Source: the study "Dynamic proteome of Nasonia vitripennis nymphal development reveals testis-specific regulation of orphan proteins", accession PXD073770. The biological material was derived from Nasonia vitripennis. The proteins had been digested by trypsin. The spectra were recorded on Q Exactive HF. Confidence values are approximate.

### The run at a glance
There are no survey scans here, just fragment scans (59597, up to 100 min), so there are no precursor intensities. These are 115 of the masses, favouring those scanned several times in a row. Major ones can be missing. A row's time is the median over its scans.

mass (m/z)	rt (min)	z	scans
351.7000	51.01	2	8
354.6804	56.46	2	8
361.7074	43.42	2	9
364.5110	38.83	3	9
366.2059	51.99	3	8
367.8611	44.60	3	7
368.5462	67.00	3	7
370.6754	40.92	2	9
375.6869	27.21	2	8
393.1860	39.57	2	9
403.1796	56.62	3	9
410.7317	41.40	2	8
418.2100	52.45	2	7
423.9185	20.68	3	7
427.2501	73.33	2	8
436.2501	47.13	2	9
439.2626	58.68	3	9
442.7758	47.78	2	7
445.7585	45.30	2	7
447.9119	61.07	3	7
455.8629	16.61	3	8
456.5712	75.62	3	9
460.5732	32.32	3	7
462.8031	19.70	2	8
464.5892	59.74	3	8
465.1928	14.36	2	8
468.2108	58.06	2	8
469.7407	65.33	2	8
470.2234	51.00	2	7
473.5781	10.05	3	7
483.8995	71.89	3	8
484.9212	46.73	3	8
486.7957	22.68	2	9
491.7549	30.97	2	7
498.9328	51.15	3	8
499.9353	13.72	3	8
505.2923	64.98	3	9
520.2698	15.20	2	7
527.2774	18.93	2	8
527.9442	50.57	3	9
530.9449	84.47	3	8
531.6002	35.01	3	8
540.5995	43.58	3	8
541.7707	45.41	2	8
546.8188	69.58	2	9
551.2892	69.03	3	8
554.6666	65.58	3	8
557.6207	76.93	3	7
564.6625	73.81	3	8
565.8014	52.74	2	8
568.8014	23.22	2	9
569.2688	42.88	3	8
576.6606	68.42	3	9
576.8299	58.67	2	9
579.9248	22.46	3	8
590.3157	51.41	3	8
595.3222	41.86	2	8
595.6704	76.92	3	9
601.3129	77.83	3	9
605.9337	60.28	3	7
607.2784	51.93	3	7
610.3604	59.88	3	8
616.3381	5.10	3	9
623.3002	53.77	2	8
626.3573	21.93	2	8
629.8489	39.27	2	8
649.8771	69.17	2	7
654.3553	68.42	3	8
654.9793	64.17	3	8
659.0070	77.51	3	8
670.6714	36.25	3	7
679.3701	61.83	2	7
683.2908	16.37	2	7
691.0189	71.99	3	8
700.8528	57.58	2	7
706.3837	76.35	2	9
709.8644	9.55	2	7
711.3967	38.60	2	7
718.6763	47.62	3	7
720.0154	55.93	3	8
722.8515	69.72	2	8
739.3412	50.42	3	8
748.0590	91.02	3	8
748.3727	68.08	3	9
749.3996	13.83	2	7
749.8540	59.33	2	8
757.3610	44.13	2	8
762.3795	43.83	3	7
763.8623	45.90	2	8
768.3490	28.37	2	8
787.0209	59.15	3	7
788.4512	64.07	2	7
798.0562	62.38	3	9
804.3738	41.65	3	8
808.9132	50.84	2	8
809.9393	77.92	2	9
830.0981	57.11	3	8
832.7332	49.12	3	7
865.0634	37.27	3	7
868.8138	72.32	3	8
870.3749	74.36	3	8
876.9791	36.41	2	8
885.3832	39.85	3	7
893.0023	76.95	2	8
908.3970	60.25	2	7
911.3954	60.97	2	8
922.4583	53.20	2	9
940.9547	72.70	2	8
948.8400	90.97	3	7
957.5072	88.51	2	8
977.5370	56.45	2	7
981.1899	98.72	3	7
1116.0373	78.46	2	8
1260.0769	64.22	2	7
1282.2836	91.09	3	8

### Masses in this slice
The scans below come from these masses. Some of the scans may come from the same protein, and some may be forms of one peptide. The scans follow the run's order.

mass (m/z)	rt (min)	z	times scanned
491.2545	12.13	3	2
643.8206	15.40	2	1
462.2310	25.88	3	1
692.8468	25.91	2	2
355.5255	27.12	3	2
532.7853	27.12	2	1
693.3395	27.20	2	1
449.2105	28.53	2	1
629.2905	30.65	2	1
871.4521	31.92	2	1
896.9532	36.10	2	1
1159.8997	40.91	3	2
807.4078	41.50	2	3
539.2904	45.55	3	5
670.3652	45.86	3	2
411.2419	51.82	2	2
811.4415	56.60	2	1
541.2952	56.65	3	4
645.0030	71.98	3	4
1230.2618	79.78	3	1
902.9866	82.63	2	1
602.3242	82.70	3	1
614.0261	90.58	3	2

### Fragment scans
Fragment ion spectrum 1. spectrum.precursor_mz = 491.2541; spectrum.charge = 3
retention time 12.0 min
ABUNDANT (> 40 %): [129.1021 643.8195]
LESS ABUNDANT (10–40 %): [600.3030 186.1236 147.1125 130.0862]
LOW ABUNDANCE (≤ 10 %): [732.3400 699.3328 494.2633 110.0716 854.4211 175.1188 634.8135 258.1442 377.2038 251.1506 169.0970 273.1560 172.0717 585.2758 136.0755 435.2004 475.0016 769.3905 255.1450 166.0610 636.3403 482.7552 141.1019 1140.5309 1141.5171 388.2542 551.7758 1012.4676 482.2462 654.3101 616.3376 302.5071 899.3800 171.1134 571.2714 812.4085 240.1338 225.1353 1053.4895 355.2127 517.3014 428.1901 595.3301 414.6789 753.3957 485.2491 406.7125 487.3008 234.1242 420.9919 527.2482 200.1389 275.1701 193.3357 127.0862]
Peak annotations: 147.1125 [y1]; 275.1701 [y2]; 388.2542 [y3]; 517.3014 [y4]; 494.2633 [y8++]; 551.7758 [y9++]; 600.3030 [y10++]; 643.8195 [y11++]; 186.1236 [b2]; 273.1560 [b3]; 129.1021 [y1-H2O]; 130.0862 [y1-NH3]; 258.1442 [y2-NH3]; 634.8135 [y11-H2O++]; 169.0970 [b2-NH3]; 255.1450 [b3-H2O]; 485.2491 [prec-H2O+++]
Assignment: GKSPDQARDELQK
Probability: 0.99

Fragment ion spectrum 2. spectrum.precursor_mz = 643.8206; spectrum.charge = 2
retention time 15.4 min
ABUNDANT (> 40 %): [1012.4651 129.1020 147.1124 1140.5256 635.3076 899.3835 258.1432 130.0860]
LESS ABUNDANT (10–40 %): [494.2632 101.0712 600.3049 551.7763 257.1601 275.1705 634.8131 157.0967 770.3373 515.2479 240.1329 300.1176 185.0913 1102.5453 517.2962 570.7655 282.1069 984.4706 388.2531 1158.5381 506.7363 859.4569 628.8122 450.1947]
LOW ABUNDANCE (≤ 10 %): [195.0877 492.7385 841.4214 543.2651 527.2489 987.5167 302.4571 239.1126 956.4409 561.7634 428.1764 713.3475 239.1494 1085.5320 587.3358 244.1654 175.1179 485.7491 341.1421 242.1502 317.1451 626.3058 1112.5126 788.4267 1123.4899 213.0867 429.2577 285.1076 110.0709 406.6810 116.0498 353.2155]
Compared with scan 1, the neutral mass is about 185.11 Da lighter. Recurring here: scan 1's y1, y2, y3, y4, y8++, y9++ and y10++.
Peak annotations: 147.1124 [y1]; 275.1705 [y2]; 388.2531 [y3]; 517.2962 [y4]; 788.4267 [y6]; 859.4569 [y7]; 987.5167 [y8]; 494.2632 [y8++]; 1102.5453 [y9]; 551.7763 [y9++]; 600.3049 [y10++]; 185.0913 [b2]; 300.1176 [b3]; 428.1764 [b4]; 770.3373 [b7]; 899.3835 [b8]; 450.1947 [b8++]; 1012.4651 [b9]; 506.7363 [b9++]; 1140.5256 [b10]; 570.7655 [b10++]; 129.1020 [y1-H2O]; 130.0860 [y1-NH3]; 257.1601 [y2-H2O]; 258.1432 [y2-NH3]; 485.7491 [y8-NH3++]; 543.2651 [y9-NH3++]; 282.1069 [b3-H2O]; 1123.4899 [b10-NH3]; 561.7634 [b10-H2O++]; 157.0967 [a2]; 984.4706 [a9]; 634.8131 [prec-H2O++]; 635.3076 [prec-NH3++]; 213.0867 [PD internal]; 242.1502 [LQ internal]; 341.1421 [PDQ internal]; 101.0712 [Imm-Q]
Assignment: SPDQARDELQK
Probability: 0.99

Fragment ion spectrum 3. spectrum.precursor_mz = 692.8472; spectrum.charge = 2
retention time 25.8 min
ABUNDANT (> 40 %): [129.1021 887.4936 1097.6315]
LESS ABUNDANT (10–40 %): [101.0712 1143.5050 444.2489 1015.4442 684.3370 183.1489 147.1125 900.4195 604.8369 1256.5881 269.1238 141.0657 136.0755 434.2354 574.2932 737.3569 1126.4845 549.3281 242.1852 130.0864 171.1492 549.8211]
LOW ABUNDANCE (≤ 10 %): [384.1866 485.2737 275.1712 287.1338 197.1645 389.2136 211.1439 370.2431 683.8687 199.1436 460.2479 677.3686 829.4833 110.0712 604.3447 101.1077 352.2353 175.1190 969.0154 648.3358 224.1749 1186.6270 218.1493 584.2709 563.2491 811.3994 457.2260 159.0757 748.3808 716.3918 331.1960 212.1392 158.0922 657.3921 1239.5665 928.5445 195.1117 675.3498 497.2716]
Peak annotations: 147.1125 [y1]; 218.1493 [y2]; 275.1712 [y3]; 389.2136 [y4]; 460.2479 [y5]; 574.2932 [y6]; 737.3569 [y7]; 900.4195 [y8]; 1015.4442 [y9]; 1143.5050 [y10]; 1256.5881 [y11]; 242.1852 [b2]; 370.2431 [b3]; 485.2737 [b4]; 648.3358 [b5]; 811.3994 [b6]; 584.2709 [b10++]; 129.1021 [y1-H2O]; 130.0864 [y1-NH3]; 1126.4845 [y10-NH3]; 563.2491 [y10-H2O++]; 1239.5665 [y11-NH3]; 224.1749 [b2-H2O]; 352.2353 [b3-H2O]; 101.1077 [a1]; 684.3370 [prec-NH3++]; 101.0712 [Imm-Q]; 136.0755 [Imm-Y]
Assignment: KLQDYYNANGAK
Probability: 0.99
Further peaks fit a co-eluting peptide: GTQPIPLKDGTTR, 2+, precursor 692.39. Ions: 159.0757 [b2]; 175.1190 [y1]; 287.1338 [b3]; 384.1866 [b4]; 434.2354 [y4]; 497.2716 [b5]; 887.4936 [y8]; 1097.6315 [y10]

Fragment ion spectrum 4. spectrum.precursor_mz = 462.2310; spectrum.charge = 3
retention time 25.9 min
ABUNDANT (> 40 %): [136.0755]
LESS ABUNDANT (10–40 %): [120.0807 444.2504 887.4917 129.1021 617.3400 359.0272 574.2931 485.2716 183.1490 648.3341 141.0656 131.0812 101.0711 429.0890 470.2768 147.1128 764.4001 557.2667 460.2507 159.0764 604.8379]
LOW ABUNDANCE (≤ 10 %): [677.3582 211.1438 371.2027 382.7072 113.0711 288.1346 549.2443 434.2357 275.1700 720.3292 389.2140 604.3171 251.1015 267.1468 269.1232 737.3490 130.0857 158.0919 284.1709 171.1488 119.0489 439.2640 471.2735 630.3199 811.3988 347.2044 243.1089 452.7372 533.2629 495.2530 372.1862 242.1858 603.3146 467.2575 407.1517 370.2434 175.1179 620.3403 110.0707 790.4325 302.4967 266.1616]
Same neutral mass as scan 3, at another charge and at about the same time. Shared peaks include scan 3's b4, b5, b6, y1, y3, y4, y5 and y6.
Peak annotations: 147.1128 [y1]; 275.1700 [y3]; 389.2140 [y4]; 460.2507 [y5]; 574.2931 [y6]; 242.1858 [b2]; 370.2434 [b3]; 485.2716 [b4]; 648.3341 [b5]; 811.3988 [b6]; 129.1021 [y1-H2O]; 130.0857 [y1-NH3]; 371.2027 [y4-H2O]; 372.1862 [y4-NH3]; 557.2667 [y6-NH3]; 720.3292 [y7-NH3]; 467.2575 [b4-H2O]; 630.3199 [b5-H2O]; 620.3403 [a5]; 243.1089 [ANG internal]; 101.0711 [Imm-Q]; 136.0755 [Imm-Y]
Assignment: KLQDYYNANGAK
Probability: 0.90

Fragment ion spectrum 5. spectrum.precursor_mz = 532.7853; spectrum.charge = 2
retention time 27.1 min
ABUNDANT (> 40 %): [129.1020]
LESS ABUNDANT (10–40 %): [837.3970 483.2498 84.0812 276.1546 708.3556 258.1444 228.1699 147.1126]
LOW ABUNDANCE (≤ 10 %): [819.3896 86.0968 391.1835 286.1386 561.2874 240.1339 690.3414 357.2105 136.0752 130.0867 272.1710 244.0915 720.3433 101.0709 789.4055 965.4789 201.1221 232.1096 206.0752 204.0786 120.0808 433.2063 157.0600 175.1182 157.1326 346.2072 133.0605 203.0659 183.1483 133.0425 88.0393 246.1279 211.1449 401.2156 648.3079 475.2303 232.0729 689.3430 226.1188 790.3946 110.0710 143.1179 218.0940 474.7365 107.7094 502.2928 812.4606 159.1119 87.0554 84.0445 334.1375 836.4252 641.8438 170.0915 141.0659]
Peak annotations: 147.1126 [y1]; 276.1546 [y2]; 391.1835 [y3]; 561.2874 [y5]; 708.3556 [y6]; 837.3970 [y7]; 483.2498 [y8++]; 228.1699 [b2]; 357.2105 [b3]; 789.4055 [b7]; 129.1020 [y1-H2O]; 130.0867 [y1-NH3]; 258.1444 [y2-H2O]; 690.3414 [y6-H2O]; 819.3896 [y7-H2O]; 474.7365 [y8-NH3++]; 211.1449 [b2-NH3]; 286.1386 [GID internal]; 334.1375 [EFG internal]; 433.2063 [FGID internal]; 84.0445 [Imm-E-H2O]; 84.0812 [Imm-K-NH3]; 86.0968 [Imm-L/I]; 88.0393 [Imm-D]; 120.0808 [Imm-F]
Assignment: VKEFGIDEK
Probability: 0.99

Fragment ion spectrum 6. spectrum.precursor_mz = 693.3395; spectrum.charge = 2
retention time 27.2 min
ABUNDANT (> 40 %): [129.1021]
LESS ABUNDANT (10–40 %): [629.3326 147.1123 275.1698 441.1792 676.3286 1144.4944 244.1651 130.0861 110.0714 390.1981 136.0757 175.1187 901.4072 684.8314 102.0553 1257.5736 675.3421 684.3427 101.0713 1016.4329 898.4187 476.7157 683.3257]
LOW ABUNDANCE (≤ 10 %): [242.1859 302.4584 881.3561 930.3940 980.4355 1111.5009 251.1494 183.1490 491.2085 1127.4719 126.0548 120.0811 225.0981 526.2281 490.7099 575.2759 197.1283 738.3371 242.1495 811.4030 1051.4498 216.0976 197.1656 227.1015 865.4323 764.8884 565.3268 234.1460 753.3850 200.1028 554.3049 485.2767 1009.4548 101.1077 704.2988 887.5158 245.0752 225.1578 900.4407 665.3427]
Against scan 3, the neutral mass is about 0.98 Da heavier. Shared peaks include that scan's b2, b4, b6, y1 and y3. Shifted by that mass: that scan's y4 to 390.1981, y6 to 575.2759, y7 to 738.3371, y8 to 901.4072, y9 to 1016.4329.
Peak annotations: 147.1123 [y1]; 275.1698 [y3]; 390.1981 [y4]; 575.2759 [y6]; 738.3371 [y7]; 901.4072 [y8]; 1016.4329 [y9]; 1144.4944 [y10]; 1257.5736 [y11]; 242.1859 [b2]; 485.2767 [b4]; 811.4030 [b6]; 1111.5009 [b9]; 129.1021 [y1-H2O]; 130.0861 [y1-NH3]; 1127.4719 [y10-NH3]; 225.1578 [b2-NH3]; 101.1077 [a1]; 684.3427 [prec-H2O++]; 684.8314 [prec-NH3++]; 441.1792 [YYN internal]; 101.0713 [Imm-Q]; 136.0757 [Imm-Y]
Assignment: KLQDYYNAN(+0.98)GAK
Probability: 0.98

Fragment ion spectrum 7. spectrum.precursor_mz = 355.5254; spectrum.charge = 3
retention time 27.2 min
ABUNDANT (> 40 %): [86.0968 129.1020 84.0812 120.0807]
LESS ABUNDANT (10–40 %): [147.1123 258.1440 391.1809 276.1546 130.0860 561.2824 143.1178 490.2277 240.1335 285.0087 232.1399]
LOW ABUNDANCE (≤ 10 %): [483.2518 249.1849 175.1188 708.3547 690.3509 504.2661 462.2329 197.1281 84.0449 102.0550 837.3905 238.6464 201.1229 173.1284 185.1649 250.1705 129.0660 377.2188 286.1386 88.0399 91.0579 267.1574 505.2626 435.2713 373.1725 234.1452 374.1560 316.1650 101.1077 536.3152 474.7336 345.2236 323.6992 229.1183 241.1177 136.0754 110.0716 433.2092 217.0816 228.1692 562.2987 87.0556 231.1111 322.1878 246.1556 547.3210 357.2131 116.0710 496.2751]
Same neutral mass as scan 5, at another charge and at about the same time. Recurring here: scan 5's b3, y1, y2, y3, y5, y6, y7 and y8++.
Peak annotations: 147.1123 [y1]; 276.1546 [y2]; 391.1809 [y3]; 504.2661 [y4]; 561.2824 [y5]; 708.3547 [y6]; 837.3905 [y7]; 483.2518 [y8++]; 228.1692 [b2]; 357.2131 [b3]; 129.1020 [y1-H2O]; 130.0860 [y1-NH3]; 258.1440 [y2-H2O]; 373.1725 [y3-H2O]; 374.1560 [y3-NH3]; 690.3509 [y6-H2O]; 474.7336 [y8-NH3++]; 201.1229 [ID-CO internal]; 229.1183 [ID internal]; 286.1386 [GID internal]; 433.2092 [FGID internal]; 462.2329 [KEFG internal]; 84.0449 [Imm-E-H2O]; 84.0812 [Imm-K-NH3]; 86.0968 [Imm-L/I]; 88.0399 [Imm-D]; 101.1077 [Imm-K]; 102.0550 [Imm-E]; 120.0807 [Imm-F]
Assignment: VKEFGIDEK
Probability: 0.99

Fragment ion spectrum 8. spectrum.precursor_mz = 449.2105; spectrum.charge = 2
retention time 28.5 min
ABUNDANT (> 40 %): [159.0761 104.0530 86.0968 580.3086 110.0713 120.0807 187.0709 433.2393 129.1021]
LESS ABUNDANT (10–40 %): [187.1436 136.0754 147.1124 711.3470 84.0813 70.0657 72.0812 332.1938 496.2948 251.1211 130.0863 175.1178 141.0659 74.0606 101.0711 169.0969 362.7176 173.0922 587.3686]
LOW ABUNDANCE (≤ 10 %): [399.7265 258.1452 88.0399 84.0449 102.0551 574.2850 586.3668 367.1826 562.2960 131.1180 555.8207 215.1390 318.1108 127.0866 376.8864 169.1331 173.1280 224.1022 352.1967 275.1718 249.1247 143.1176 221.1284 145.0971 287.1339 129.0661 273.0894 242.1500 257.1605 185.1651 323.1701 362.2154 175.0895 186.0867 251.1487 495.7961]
Peak annotations: 147.1124 [y1]; 275.1718 [y2]; 332.1938 [y3]; 433.2393 [y4]; 580.3086 [y5]; 711.3470 [y6]; 187.0709 [b2]; 318.1108 [b3]; 129.1021 [y1-H2O]; 130.0863 [y1-NH3]; 257.1605 [y2-H2O]; 258.1452 [y2-NH3]; 562.2960 [y5-H2O]; 88.0399 [a1]; 159.0761 [a2]; 186.0867 [GQ internal]; 221.1284 [FT-CO internal]; 249.1247 [FT internal]; 287.1339 [TGQ internal]; 74.0606 [Imm-T]; 84.0449 [Imm-Q-NH3]; 84.0813 [Imm-K-NH3]; 101.0711 [Imm-Q]; 104.0530 [Imm-M]; 120.0807 [Imm-F]
Assignment: DAMFTGQK
Probability: 0.99

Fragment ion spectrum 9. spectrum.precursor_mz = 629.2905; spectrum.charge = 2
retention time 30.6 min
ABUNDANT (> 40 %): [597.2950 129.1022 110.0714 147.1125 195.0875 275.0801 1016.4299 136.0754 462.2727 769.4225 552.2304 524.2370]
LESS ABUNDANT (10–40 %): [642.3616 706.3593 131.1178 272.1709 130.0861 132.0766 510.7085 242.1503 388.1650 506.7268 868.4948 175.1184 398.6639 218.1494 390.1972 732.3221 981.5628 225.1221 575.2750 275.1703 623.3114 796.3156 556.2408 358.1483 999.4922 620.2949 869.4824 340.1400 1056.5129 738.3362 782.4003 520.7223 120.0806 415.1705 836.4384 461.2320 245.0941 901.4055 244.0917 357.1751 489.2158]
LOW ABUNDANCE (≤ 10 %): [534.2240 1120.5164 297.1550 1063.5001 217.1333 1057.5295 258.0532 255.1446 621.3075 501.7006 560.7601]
Against scan 6, this peptide measures about 128.10 Da lighter. Shared peaks include that scan's y1, y3, y4, y6, y7, y8 and y9. Shifted by that mass: scan 6's b4 to 357.1751 (b3 here).
Peak annotations: 147.1125 [y1]; 218.1494 [y2]; 275.1703 [y3]; 390.1972 [y4]; 461.2320 [y5]; 575.2750 [y6]; 738.3362 [y7]; 901.4055 [y8]; 1016.4299 [y9]; 242.1503 [b2]; 357.1751 [b3]; 129.1022 [y1-H2O]; 130.0861 [y1-NH3]; 225.1221 [b2-NH3]; 244.0917 [AN(+0.98)G internal]; 136.0754 [Imm-Y]
Assignment: LQDYYNAN(+0.98)GAK
Probability: 0.99

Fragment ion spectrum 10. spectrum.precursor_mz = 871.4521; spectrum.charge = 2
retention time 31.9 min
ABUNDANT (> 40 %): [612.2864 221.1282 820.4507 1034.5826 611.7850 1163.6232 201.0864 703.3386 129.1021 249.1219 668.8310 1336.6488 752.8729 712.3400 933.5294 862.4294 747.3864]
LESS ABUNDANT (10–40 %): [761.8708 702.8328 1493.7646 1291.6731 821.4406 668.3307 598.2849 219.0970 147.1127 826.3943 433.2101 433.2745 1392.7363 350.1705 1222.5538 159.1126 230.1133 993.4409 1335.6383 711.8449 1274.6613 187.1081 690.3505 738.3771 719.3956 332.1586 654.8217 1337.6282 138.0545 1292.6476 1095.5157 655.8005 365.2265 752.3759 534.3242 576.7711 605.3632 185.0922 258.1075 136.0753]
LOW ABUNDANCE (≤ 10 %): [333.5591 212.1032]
Peak annotations: 147.1127 [y1]; 433.2745 [y4]; 534.3242 [y5]; 605.3632 [y6]; 719.3956 [y7]; 820.4507 [y8]; 933.5294 [y9]; 1034.5826 [y10]; 1163.6232 [y11]; 1291.6731 [y12]; 1392.7363 [y13]; 1493.7646 [y14]; 747.3864 [y14++]; 249.1219 [b2]; 350.1705 [b3]; 129.1021 [y1-H2O]; 1274.6613 [y12-NH3]; 738.3771 [y14-H2O++]; 332.1586 [b3-H2O]; 433.2101 [b4-H2O]; 221.1282 [a2]; 862.4294 [prec-H2O++]; 212.1032 [TQ-H2O internal]; 230.1133 [TQ internal]; 258.1075 [QE internal]
Assignment: TFTTQETITNATSAKK
Probability: 0.99

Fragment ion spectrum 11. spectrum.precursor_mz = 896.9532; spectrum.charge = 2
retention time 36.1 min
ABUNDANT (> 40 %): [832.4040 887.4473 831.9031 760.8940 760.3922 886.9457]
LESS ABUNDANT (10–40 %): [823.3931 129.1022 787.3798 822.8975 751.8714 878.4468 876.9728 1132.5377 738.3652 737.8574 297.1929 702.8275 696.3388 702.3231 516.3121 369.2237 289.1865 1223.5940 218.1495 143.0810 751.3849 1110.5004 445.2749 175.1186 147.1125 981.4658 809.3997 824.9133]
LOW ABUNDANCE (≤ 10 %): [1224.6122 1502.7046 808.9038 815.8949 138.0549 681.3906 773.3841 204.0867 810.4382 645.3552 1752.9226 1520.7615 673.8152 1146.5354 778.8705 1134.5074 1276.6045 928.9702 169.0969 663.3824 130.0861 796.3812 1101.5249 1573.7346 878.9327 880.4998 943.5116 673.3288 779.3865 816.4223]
Peak annotations: none made
Assignment: none found

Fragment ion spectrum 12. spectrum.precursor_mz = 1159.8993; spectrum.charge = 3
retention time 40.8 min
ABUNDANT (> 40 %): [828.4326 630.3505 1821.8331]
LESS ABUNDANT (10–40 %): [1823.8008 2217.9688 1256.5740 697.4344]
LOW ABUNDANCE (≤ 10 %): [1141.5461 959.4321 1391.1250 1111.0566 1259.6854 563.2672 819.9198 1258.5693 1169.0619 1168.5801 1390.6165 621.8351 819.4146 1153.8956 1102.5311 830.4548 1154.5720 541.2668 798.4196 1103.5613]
Peak annotations: none made
Assignment: unknown

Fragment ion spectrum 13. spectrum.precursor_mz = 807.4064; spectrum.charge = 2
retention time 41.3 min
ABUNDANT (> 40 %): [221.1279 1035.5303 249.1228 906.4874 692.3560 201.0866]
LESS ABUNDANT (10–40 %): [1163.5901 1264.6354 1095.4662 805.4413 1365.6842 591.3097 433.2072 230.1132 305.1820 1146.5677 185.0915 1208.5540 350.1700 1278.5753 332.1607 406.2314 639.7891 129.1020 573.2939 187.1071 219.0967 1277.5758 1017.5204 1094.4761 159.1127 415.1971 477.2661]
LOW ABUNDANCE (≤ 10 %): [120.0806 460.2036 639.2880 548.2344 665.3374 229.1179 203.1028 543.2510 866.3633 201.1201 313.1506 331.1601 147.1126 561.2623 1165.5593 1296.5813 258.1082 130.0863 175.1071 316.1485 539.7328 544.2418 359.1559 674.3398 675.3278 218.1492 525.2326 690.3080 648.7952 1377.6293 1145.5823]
Against scan 10, this peptide measures about 128.09 Da lighter. Recurring here: that scan's b2, b3 and y1. Shifted by that mass: that scan's y4 to 305.1820 (y3 here), y5 to 406.2314 (y4 here), y6 to 477.2661 (y5 here), y7 to 591.3097 (y6 here), y8 to 692.3560 (y7 here).
Peak annotations: 147.1126 [y1]; 218.1492 [y2]; 305.1820 [y3]; 406.2314 [y4]; 477.2661 [y5]; 591.3097 [y6]; 692.3560 [y7]; 805.4413 [y8]; 906.4874 [y9]; 1035.5303 [y10]; 1163.5901 [y11]; 1264.6354 [y12]; 1365.6842 [y13]; 249.1228 [b2]; 350.1700 [b3]; 129.1020 [y1-H2O]; 130.0863 [y1-NH3]; 201.1201 [y2-NH3]; 573.2939 [y6-H2O]; 674.3398 [y7-H2O]; 675.3278 [y7-NH3]; 1017.5204 [y10-H2O]; 1145.5823 [y11-H2O]; 1146.5677 [y11-NH3]; 332.1607 [b3-H2O]; 433.2072 [b4-H2O]; 561.2623 [b5-H2O]; 690.3080 [b6-H2O]; 221.1279 [a2]; 175.1071 [TT-CO internal]; 185.0915 [TT-H2O internal]; 203.1028 [TT internal]; 230.1132 [TQ internal]; 258.1082 [QE internal]; 313.1506 [TTQ-H2O internal]; 331.1601 [TTQ internal]; 359.1559 [TQE internal]; 460.2036 [TTQE internal]; 120.0806 [Imm-F]
Assignment: TFTTQETITNATSAK
Probability: 0.99

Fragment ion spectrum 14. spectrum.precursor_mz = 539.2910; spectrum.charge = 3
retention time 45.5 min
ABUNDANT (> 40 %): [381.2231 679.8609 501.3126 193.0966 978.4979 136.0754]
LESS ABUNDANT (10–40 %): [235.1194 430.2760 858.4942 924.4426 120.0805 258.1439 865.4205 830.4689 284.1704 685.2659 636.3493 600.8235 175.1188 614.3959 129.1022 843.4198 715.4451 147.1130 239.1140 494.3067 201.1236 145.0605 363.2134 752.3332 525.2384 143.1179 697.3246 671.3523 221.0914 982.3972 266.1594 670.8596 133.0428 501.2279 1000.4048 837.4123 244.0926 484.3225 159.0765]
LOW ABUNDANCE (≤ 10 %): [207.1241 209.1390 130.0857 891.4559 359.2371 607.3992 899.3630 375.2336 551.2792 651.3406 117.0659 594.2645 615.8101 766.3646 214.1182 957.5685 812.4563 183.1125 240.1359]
Peak annotations: 147.1130 [y1]; 284.1704 [y2]; 381.2231 [y3]; 494.3067 [y4]; 607.3992 [y5]; 858.4942 [y7]; 957.5685 [y8]; 600.8235 [y10++]; 636.3493 [y11++]; 679.8609 [y12++]; 145.0605 [b2]; 258.1439 [b3]; 129.1022 [y1-H2O]; 130.0857 [y1-NH3]; 266.1594 [y2-H2O]; 363.2134 [y3-H2O]; 670.8596 [y12-H2O++]; 671.3523 [y12-NH3++]; 240.1359 [b3-H2O]; 117.0659 [a2]
Assignment: SGISADQVNHLLPHK
Probability: 0.99
Further peaks fit a co-eluting peptide: GYAFNHSADFETVR, 3+, precursor 538.58. Ions: 175.1188 [y1]; 221.0914 [b2]; 375.2336 [y3]; 651.3406 [y5]; 837.4123 [y7]; 924.4426 [y8]

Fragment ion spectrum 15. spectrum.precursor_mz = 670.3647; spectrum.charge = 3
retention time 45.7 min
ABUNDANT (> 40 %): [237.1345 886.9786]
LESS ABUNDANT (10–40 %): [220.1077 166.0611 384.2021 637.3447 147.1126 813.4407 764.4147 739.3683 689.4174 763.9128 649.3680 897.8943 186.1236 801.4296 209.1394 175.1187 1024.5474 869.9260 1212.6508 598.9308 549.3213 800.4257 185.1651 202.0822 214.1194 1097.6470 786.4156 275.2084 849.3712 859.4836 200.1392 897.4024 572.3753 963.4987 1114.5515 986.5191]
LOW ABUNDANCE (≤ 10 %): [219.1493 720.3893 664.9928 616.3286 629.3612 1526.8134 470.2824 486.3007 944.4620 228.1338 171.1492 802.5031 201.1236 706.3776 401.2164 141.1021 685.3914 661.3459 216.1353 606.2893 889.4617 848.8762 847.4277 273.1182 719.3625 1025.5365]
Peak annotations: 147.1126 [y1]; 275.2084 [y2]; 689.4174 [y6]; 802.5031 [y7]; 470.2824 [y8++]; 1097.6470 [y10]; 549.3213 [y10++]; 1212.6508 [y11]; 720.3893 [y13++]; 1526.8134 [y14]; 763.9128 [y14++]; 813.4407 [y15++]; 886.9786 [y16++]; 637.3447 [y17+++]; 237.1345 [b2]; 384.2021 [b3]; 209.1394 [a2]; 764.4147 [y14++ isotope]
Assignment: VHFVSNIDGTHIAETLKK
Probability: 0.99

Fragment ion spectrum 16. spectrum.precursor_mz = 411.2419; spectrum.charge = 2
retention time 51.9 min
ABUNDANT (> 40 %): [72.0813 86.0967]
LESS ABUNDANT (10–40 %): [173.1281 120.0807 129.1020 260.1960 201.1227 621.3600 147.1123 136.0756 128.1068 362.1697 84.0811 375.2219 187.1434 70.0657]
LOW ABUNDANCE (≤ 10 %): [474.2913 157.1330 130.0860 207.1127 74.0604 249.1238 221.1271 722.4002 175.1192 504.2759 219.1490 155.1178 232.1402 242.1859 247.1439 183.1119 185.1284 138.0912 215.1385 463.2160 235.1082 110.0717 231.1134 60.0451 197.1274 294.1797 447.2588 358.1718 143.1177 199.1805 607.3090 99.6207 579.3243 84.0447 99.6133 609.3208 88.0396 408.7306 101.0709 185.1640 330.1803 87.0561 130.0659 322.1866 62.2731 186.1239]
Peak annotations: 147.1123 [y1]; 260.1960 [y2]; 375.2219 [y3]; 474.2913 [y4]; 621.3600 [y5]; 722.4002 [y6]; 201.1227 [b2]; 447.2588 [b4]; 129.1020 [y1-H2O]; 130.0860 [y1-NH3]; 242.1859 [y2-H2O]; 183.1119 [b2-H2O]; 330.1803 [b3-H2O]; 173.1281 [a2]; 219.1490 [FV-CO internal]; 221.1271 [TF-CO internal]; 231.1134 [TF-H2O internal]; 247.1439 [FV internal]; 249.1238 [TF internal]; 362.1697 [FVD internal]; 463.2160 [TFVD internal]; 72.0813 [Imm-V]; 74.0604 [Imm-T]; 84.0811 [Imm-K-NH3]; 86.0967 [Imm-L/I]; 88.0396 [Imm-D]; 120.0807 [Imm-F]
Assignment: VTFVDLK
Probability: 0.99

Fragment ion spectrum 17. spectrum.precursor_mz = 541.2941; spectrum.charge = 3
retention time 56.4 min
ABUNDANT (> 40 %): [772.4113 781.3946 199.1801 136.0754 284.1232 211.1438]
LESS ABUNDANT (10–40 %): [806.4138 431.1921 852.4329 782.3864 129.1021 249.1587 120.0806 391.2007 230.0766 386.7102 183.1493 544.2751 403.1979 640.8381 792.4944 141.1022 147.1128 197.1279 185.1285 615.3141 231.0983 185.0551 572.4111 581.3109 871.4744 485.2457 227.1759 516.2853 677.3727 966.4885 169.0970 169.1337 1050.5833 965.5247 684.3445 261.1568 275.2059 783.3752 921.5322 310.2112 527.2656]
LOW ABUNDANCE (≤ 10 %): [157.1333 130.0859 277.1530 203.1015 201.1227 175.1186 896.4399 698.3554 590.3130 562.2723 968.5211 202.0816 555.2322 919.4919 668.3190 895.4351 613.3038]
Peak annotations: 147.1128 [y1]; 261.1568 [y2]; 485.2457 [y4]; 613.3038 [y5]; 684.3445 [y6]; 781.3946 [y7]; 391.2007 [y7++]; 852.4329 [y8]; 965.5247 [y9]; 698.3554 [y13++]; 227.1759 [b2]; 129.1021 [y1-H2O]; 130.0859 [y1-NH3]; 199.1801 [a2]; 284.1232 [PAD internal]; 431.1921 [PADF internal]; 544.2751 [PADFI internal]; 615.3141 [PADFIA internal]; 120.0806 [Imm-F]
Assignment: LIPADFIAPAQSHNK
Probability: 0.99

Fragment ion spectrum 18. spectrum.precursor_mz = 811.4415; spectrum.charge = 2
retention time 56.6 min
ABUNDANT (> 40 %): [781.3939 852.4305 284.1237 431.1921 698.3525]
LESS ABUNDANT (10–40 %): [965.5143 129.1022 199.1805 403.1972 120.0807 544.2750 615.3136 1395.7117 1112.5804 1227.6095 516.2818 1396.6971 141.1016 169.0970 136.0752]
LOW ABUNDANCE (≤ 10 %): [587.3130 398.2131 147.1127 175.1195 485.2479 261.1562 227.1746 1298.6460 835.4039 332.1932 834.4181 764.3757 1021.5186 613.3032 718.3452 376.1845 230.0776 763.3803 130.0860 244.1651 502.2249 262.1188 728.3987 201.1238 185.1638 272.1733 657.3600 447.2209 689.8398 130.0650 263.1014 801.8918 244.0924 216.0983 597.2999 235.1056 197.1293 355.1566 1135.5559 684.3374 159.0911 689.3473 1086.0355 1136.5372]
Same neutral mass as scan 17, at another charge and at about the same time. Shared peaks include that scan's y2, y4, y5, y6, y7, y8, y9 and y13++.
Peak annotations: 147.1127 [y1]; 261.1562 [y2]; 398.2131 [y3]; 485.2479 [y4]; 613.3032 [y5]; 684.3374 [y6]; 781.3939 [y7]; 852.4305 [y8]; 965.5143 [y9]; 1112.5804 [y10]; 1227.6095 [y11]; 1298.6460 [y12]; 698.3525 [y13++]; 227.1746 [b2]; 657.3600 [b6]; 129.1022 [y1-H2O]; 130.0860 [y1-NH3]; 763.3803 [y7-H2O]; 834.4181 [y8-H2O]; 835.4039 [y8-NH3]; 689.3473 [y13-H2O++]; 689.8398 [y13-NH3++]; 199.1805 [a2]; 141.1016 [PA-CO internal]; 169.0970 [PA internal]; 216.0983 [QS internal]; 235.1056 [DF-CO internal]; 263.1014 [DF internal]; 284.1237 [PAD internal]; 376.1845 [DFI internal]; 431.1921 [PADF internal]; 447.2209 [ADFI internal]; 544.2750 [PADFI internal]; 615.3136 [PADFIA internal]; 120.0807 [Imm-F]
Assignment: LIPADFIAPAQSHNK
Probability: 0.99

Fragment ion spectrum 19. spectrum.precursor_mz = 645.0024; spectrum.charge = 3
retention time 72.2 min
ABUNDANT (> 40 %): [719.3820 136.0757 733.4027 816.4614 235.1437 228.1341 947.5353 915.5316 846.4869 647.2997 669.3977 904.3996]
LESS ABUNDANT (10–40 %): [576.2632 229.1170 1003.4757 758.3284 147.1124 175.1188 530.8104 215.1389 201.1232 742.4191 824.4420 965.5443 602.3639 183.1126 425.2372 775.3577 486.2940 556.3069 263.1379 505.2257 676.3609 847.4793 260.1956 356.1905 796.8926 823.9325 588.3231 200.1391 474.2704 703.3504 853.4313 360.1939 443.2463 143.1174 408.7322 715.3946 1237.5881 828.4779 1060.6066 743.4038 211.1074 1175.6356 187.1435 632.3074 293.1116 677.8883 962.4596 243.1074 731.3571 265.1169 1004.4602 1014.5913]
Peak annotations: 147.1124 [y1]; 719.3820 [y6]; 360.1939 [y6++]; 962.4596 [y8]; 1237.5881 [y10]; 796.8926 [y13++]; 853.4313 [y14++]; 228.1341 [b2]; 731.3571 [y12-NH3++]; 211.1074 [b2-NH3]; 200.1391 [a2]
Assignment: ININQLFQQDPGRFDK
Probability: 0.90

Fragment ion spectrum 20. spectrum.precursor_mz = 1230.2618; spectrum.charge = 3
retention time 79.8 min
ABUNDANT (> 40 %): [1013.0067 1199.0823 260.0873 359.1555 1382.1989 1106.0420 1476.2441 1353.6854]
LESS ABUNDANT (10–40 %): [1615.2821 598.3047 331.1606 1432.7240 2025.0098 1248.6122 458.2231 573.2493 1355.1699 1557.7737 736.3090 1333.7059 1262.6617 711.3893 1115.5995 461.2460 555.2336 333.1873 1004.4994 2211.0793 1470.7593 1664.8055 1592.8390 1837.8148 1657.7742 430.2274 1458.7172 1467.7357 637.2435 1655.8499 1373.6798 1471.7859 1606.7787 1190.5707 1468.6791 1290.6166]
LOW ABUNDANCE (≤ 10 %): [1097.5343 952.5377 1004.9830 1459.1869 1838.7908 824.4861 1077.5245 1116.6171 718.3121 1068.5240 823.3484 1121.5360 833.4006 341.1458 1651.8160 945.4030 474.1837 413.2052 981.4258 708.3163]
Peak annotations: 333.1873 [y3]; 461.2460 [y4]; 598.3047 [y5]; 711.3893 [y6]; 824.4861 [y7]; 952.5377 [y8]; 1115.5995 [y9]; 1262.6617 [y10]; 1333.7059 [y11]; 1470.7593 [y12]; 1655.8499 [y14]; 2025.0098 [y18]; 1013.0067 [y18++]; 1077.5245 [y19++]; 2211.0793 [y20]; 1106.0420 [y20++]; 1199.0823 [y21++]; 1248.6122 [y22++]; 1353.6854 [y24++]; 1382.1989 [y25++]; 1432.7240 [y26++]; 1476.2441 [y27++]; 1557.7737 [y28++]; 1615.2821 [y29++]; 1664.8055 [y30++]; 260.0873 [b3]; 359.1555 [b4]; 458.2231 [b5]; 573.2493 [b6]; 736.3090 [b7]; 823.3484 [b8]; 981.4258 [b10]; 1290.6166 [b13]; 1004.4994 [y18-NH3++]; 1068.5240 [y19-H2O++]; 1097.5343 [y20-NH3++]; 1190.5707 [y21-NH3++]; 1373.6798 [y25-NH3++]; 1467.7357 [y27-NH3++]; 1606.7787 [y29-NH3++]; 341.1458 [b4-H2O]; 555.2336 [b6-H2O]; 718.3121 [b7-H2O]; 1458.7172 [b14-H2O]; 331.1606 [a4]; 430.2274 [a5]; 708.3163 [a7]
Assignment: SGDVVDYSTGPIVWGEPGTNGQHAFYQLIHQGTR selected as M+2
Probability: 0.99

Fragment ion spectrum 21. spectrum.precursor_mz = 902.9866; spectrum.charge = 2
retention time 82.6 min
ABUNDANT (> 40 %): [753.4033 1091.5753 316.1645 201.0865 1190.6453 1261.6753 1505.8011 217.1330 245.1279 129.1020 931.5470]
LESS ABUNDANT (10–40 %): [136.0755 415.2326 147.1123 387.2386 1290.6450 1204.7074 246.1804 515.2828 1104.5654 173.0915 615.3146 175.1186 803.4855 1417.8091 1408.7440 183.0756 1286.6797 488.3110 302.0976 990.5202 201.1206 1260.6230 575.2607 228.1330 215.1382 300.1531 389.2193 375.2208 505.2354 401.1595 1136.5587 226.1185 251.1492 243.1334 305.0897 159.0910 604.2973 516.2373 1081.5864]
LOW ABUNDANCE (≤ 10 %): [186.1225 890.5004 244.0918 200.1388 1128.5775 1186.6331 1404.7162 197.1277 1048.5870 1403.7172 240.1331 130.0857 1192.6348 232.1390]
Peak annotations: 147.1123 [y1]; 246.1804 [y2]; 375.2208 [y3]; 488.3110 [y4]; 803.4855 [y7]; 931.5470 [y9]; 1091.5753 [y10]; 1190.6453 [y11]; 1261.6753 [y12]; 1408.7440 [y13]; 1505.8011 [y14]; 753.4033 [y14++]; 201.0865 [b2]; 300.1531 [b3]; 615.3146 [b6]; 129.1020 [y1-H2O]; 130.0857 [y1-NH3]; 183.0756 [b2-H2O]; 173.0915 [a2]; 197.1277 [VP internal]; 215.1382 [TL internal]; 217.1330 [PF-CO internal]; 243.1334 [LE internal]; 245.1279 [PF internal]; 316.1645 [PFA internal]; 415.2326 [AVPF internal]; 575.2607 [PFAVC(+57.02) internal]
Assignment: EAVPFAVC(+57.02)GATTLLEVK
Probability: 0.90

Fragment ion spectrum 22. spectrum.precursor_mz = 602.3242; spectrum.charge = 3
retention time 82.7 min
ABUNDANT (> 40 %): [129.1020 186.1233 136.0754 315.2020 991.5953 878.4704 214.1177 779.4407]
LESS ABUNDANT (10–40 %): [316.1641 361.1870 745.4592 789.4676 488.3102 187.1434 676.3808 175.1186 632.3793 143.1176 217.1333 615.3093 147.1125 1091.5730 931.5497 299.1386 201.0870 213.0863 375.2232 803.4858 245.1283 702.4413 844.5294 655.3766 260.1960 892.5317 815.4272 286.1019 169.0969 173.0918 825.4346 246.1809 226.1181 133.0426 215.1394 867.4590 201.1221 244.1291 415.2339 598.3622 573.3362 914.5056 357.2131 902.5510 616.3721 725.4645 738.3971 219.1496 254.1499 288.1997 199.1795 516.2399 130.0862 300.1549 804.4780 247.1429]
Same neutral mass as scan 21, at another charge and at about the same time. The peaks in common include that scan's b6, y1, y2, y3, y4, y7, y9 and y10.
Peak annotations: 147.1125 [y1]; 246.1809 [y2]; 375.2232 [y3]; 488.3102 [y4]; 702.4413 [y6]; 803.4858 [y7]; 931.5497 [y9]; 1091.5730 [y10]; 201.0870 [b2]; 300.1549 [b3]; 615.3093 [b6]; 129.1020 [y1-H2O]; 130.0862 [y1-NH3]; 357.2131 [y3-H2O]; 173.0918 [a2]; 133.0426 [Imm-C(cam)]
Assignment: EAVPFAVC(+57.02)GATTLLEVK
Probability: 0.99

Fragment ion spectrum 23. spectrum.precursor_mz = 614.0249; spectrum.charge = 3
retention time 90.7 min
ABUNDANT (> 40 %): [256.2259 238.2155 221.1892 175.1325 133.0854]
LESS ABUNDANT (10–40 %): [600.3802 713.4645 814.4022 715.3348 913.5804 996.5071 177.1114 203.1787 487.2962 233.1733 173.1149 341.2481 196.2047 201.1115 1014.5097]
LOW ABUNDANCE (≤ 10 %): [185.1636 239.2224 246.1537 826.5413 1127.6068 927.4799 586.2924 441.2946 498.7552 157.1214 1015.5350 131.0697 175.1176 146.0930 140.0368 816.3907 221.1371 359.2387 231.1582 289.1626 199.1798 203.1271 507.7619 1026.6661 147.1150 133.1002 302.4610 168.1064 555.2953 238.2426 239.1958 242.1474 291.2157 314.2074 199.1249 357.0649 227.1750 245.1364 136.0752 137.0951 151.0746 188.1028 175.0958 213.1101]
Peak annotations: 175.1176 [y1]; 246.1537 [y2]; 359.2387 [y3]; 487.2962 [y4]; 600.3802 [y5]; 713.4645 [y6]; 826.5413 [y7]; 913.5804 [y8]; 1026.6661 [y9]; 586.2924 [b5]; 715.3348 [b6]; 814.4022 [b7]; 927.4799 [b8]; 1014.5097 [b9]; 507.7619 [b9++]; 1127.6068 [b10]; 996.5071 [b9-H2O]; 498.7552 [b9-H2O++]; 555.2953 [b10-H2O++]; 314.2074 [LSL internal]
Assignment: NRVTDEVLSLLLQLAR
Probability: 0.99

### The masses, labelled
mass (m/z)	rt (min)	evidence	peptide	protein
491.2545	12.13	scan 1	GKSPDQARDELQK	Glucose-6-phosphate isomerase (A0A7M6UW58)
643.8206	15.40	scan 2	SPDQARDELQK	Glucose-6-phosphate isomerase (A0A7M6UW58)
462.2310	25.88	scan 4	KLQDYYNANGAK	Glucose-6-phosphate isomerase (A0A7M6UW58)
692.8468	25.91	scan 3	KLQDYYNANGAK	Glucose-6-phosphate isomerase (A0A7M6UW58)
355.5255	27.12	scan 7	VKEFGIDEK	Glucose-6-phosphate isomerase (A0A7M6UW58)
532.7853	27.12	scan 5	VKEFGIDEK	Glucose-6-phosphate isomerase (A0A7M6UW58)
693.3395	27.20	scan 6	KLQDYYNAN(+0.98)GAK	Glucose-6-phosphate isomerase (A0A7M6UW58)
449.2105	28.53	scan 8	DAMFTGQK	Glucose-6-phosphate isomerase (A0A7M6UW58)
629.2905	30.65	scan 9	LQDYYNAN(+0.98)GAK	Glucose-6-phosphate isomerase (A0A7M6UW58)
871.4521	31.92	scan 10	TFTTQETITNATSAKK	Glucose-6-phosphate isomerase (A0A7M6UW58)
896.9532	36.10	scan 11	not assigned	-
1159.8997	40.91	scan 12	not assigned	-
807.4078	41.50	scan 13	TFTTQETITNATSAK	Glucose-6-phosphate isomerase (A0A7M6UW58)
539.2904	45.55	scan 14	SGISADQVNHLLPHK	Glucose-6-phosphate isomerase (A0A7M6UW58)
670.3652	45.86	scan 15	VHFVSNIDGTHIAETLKK	Glucose-6-phosphate isomerase (A0A7M6UW58)
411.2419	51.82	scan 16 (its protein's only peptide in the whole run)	VTFVDLK	RRM domain-containing protein (A0A7M7LJK8) (rests on one peptide)
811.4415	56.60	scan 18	LIPADFIAPAQSHNK	Glucose-6-phosphate isomerase (A0A7M6UW58)
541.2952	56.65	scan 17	LIPADFIAPAQSHNK	Glucose-6-phosphate isomerase (A0A7M6UW58)
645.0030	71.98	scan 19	ININQLFQQDPGRFDK	Glucose-6-phosphate isomerase (A0A7M6UW58)
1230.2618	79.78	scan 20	SGDVVDYSTGPIVWGEPGTNGQHAFYQLIHQGTR selected as M+2	Glucose-6-phosphate isomerase (A0A7M6UW58)
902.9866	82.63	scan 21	EAVPFAVC(+57.02)GATTLLEVK	Septin (A0A7M7M2C1)
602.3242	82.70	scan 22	EAVPFAVC(+57.02)GATTLLEVK	Septin (A0A7M7M2C1)
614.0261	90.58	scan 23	NRVTDEVLSLLLQLAR	Glucose-6-phosphate isomerase (A0A7M6UW58)

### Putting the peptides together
- Scans 1, 2, 3, 4, 5, 6, 7, 8, 9, 10, 13, 14, 15, 17, 18, 19, 20 and 23: 14 peptides of Glucose-6-phosphate isomerase (100115189, A0A7M6UW58). These scans cover residues 15-42, 62-77, 86-93, 184-201, 215-230, 256-264, 370-418 and 442-469 of its 557 residues.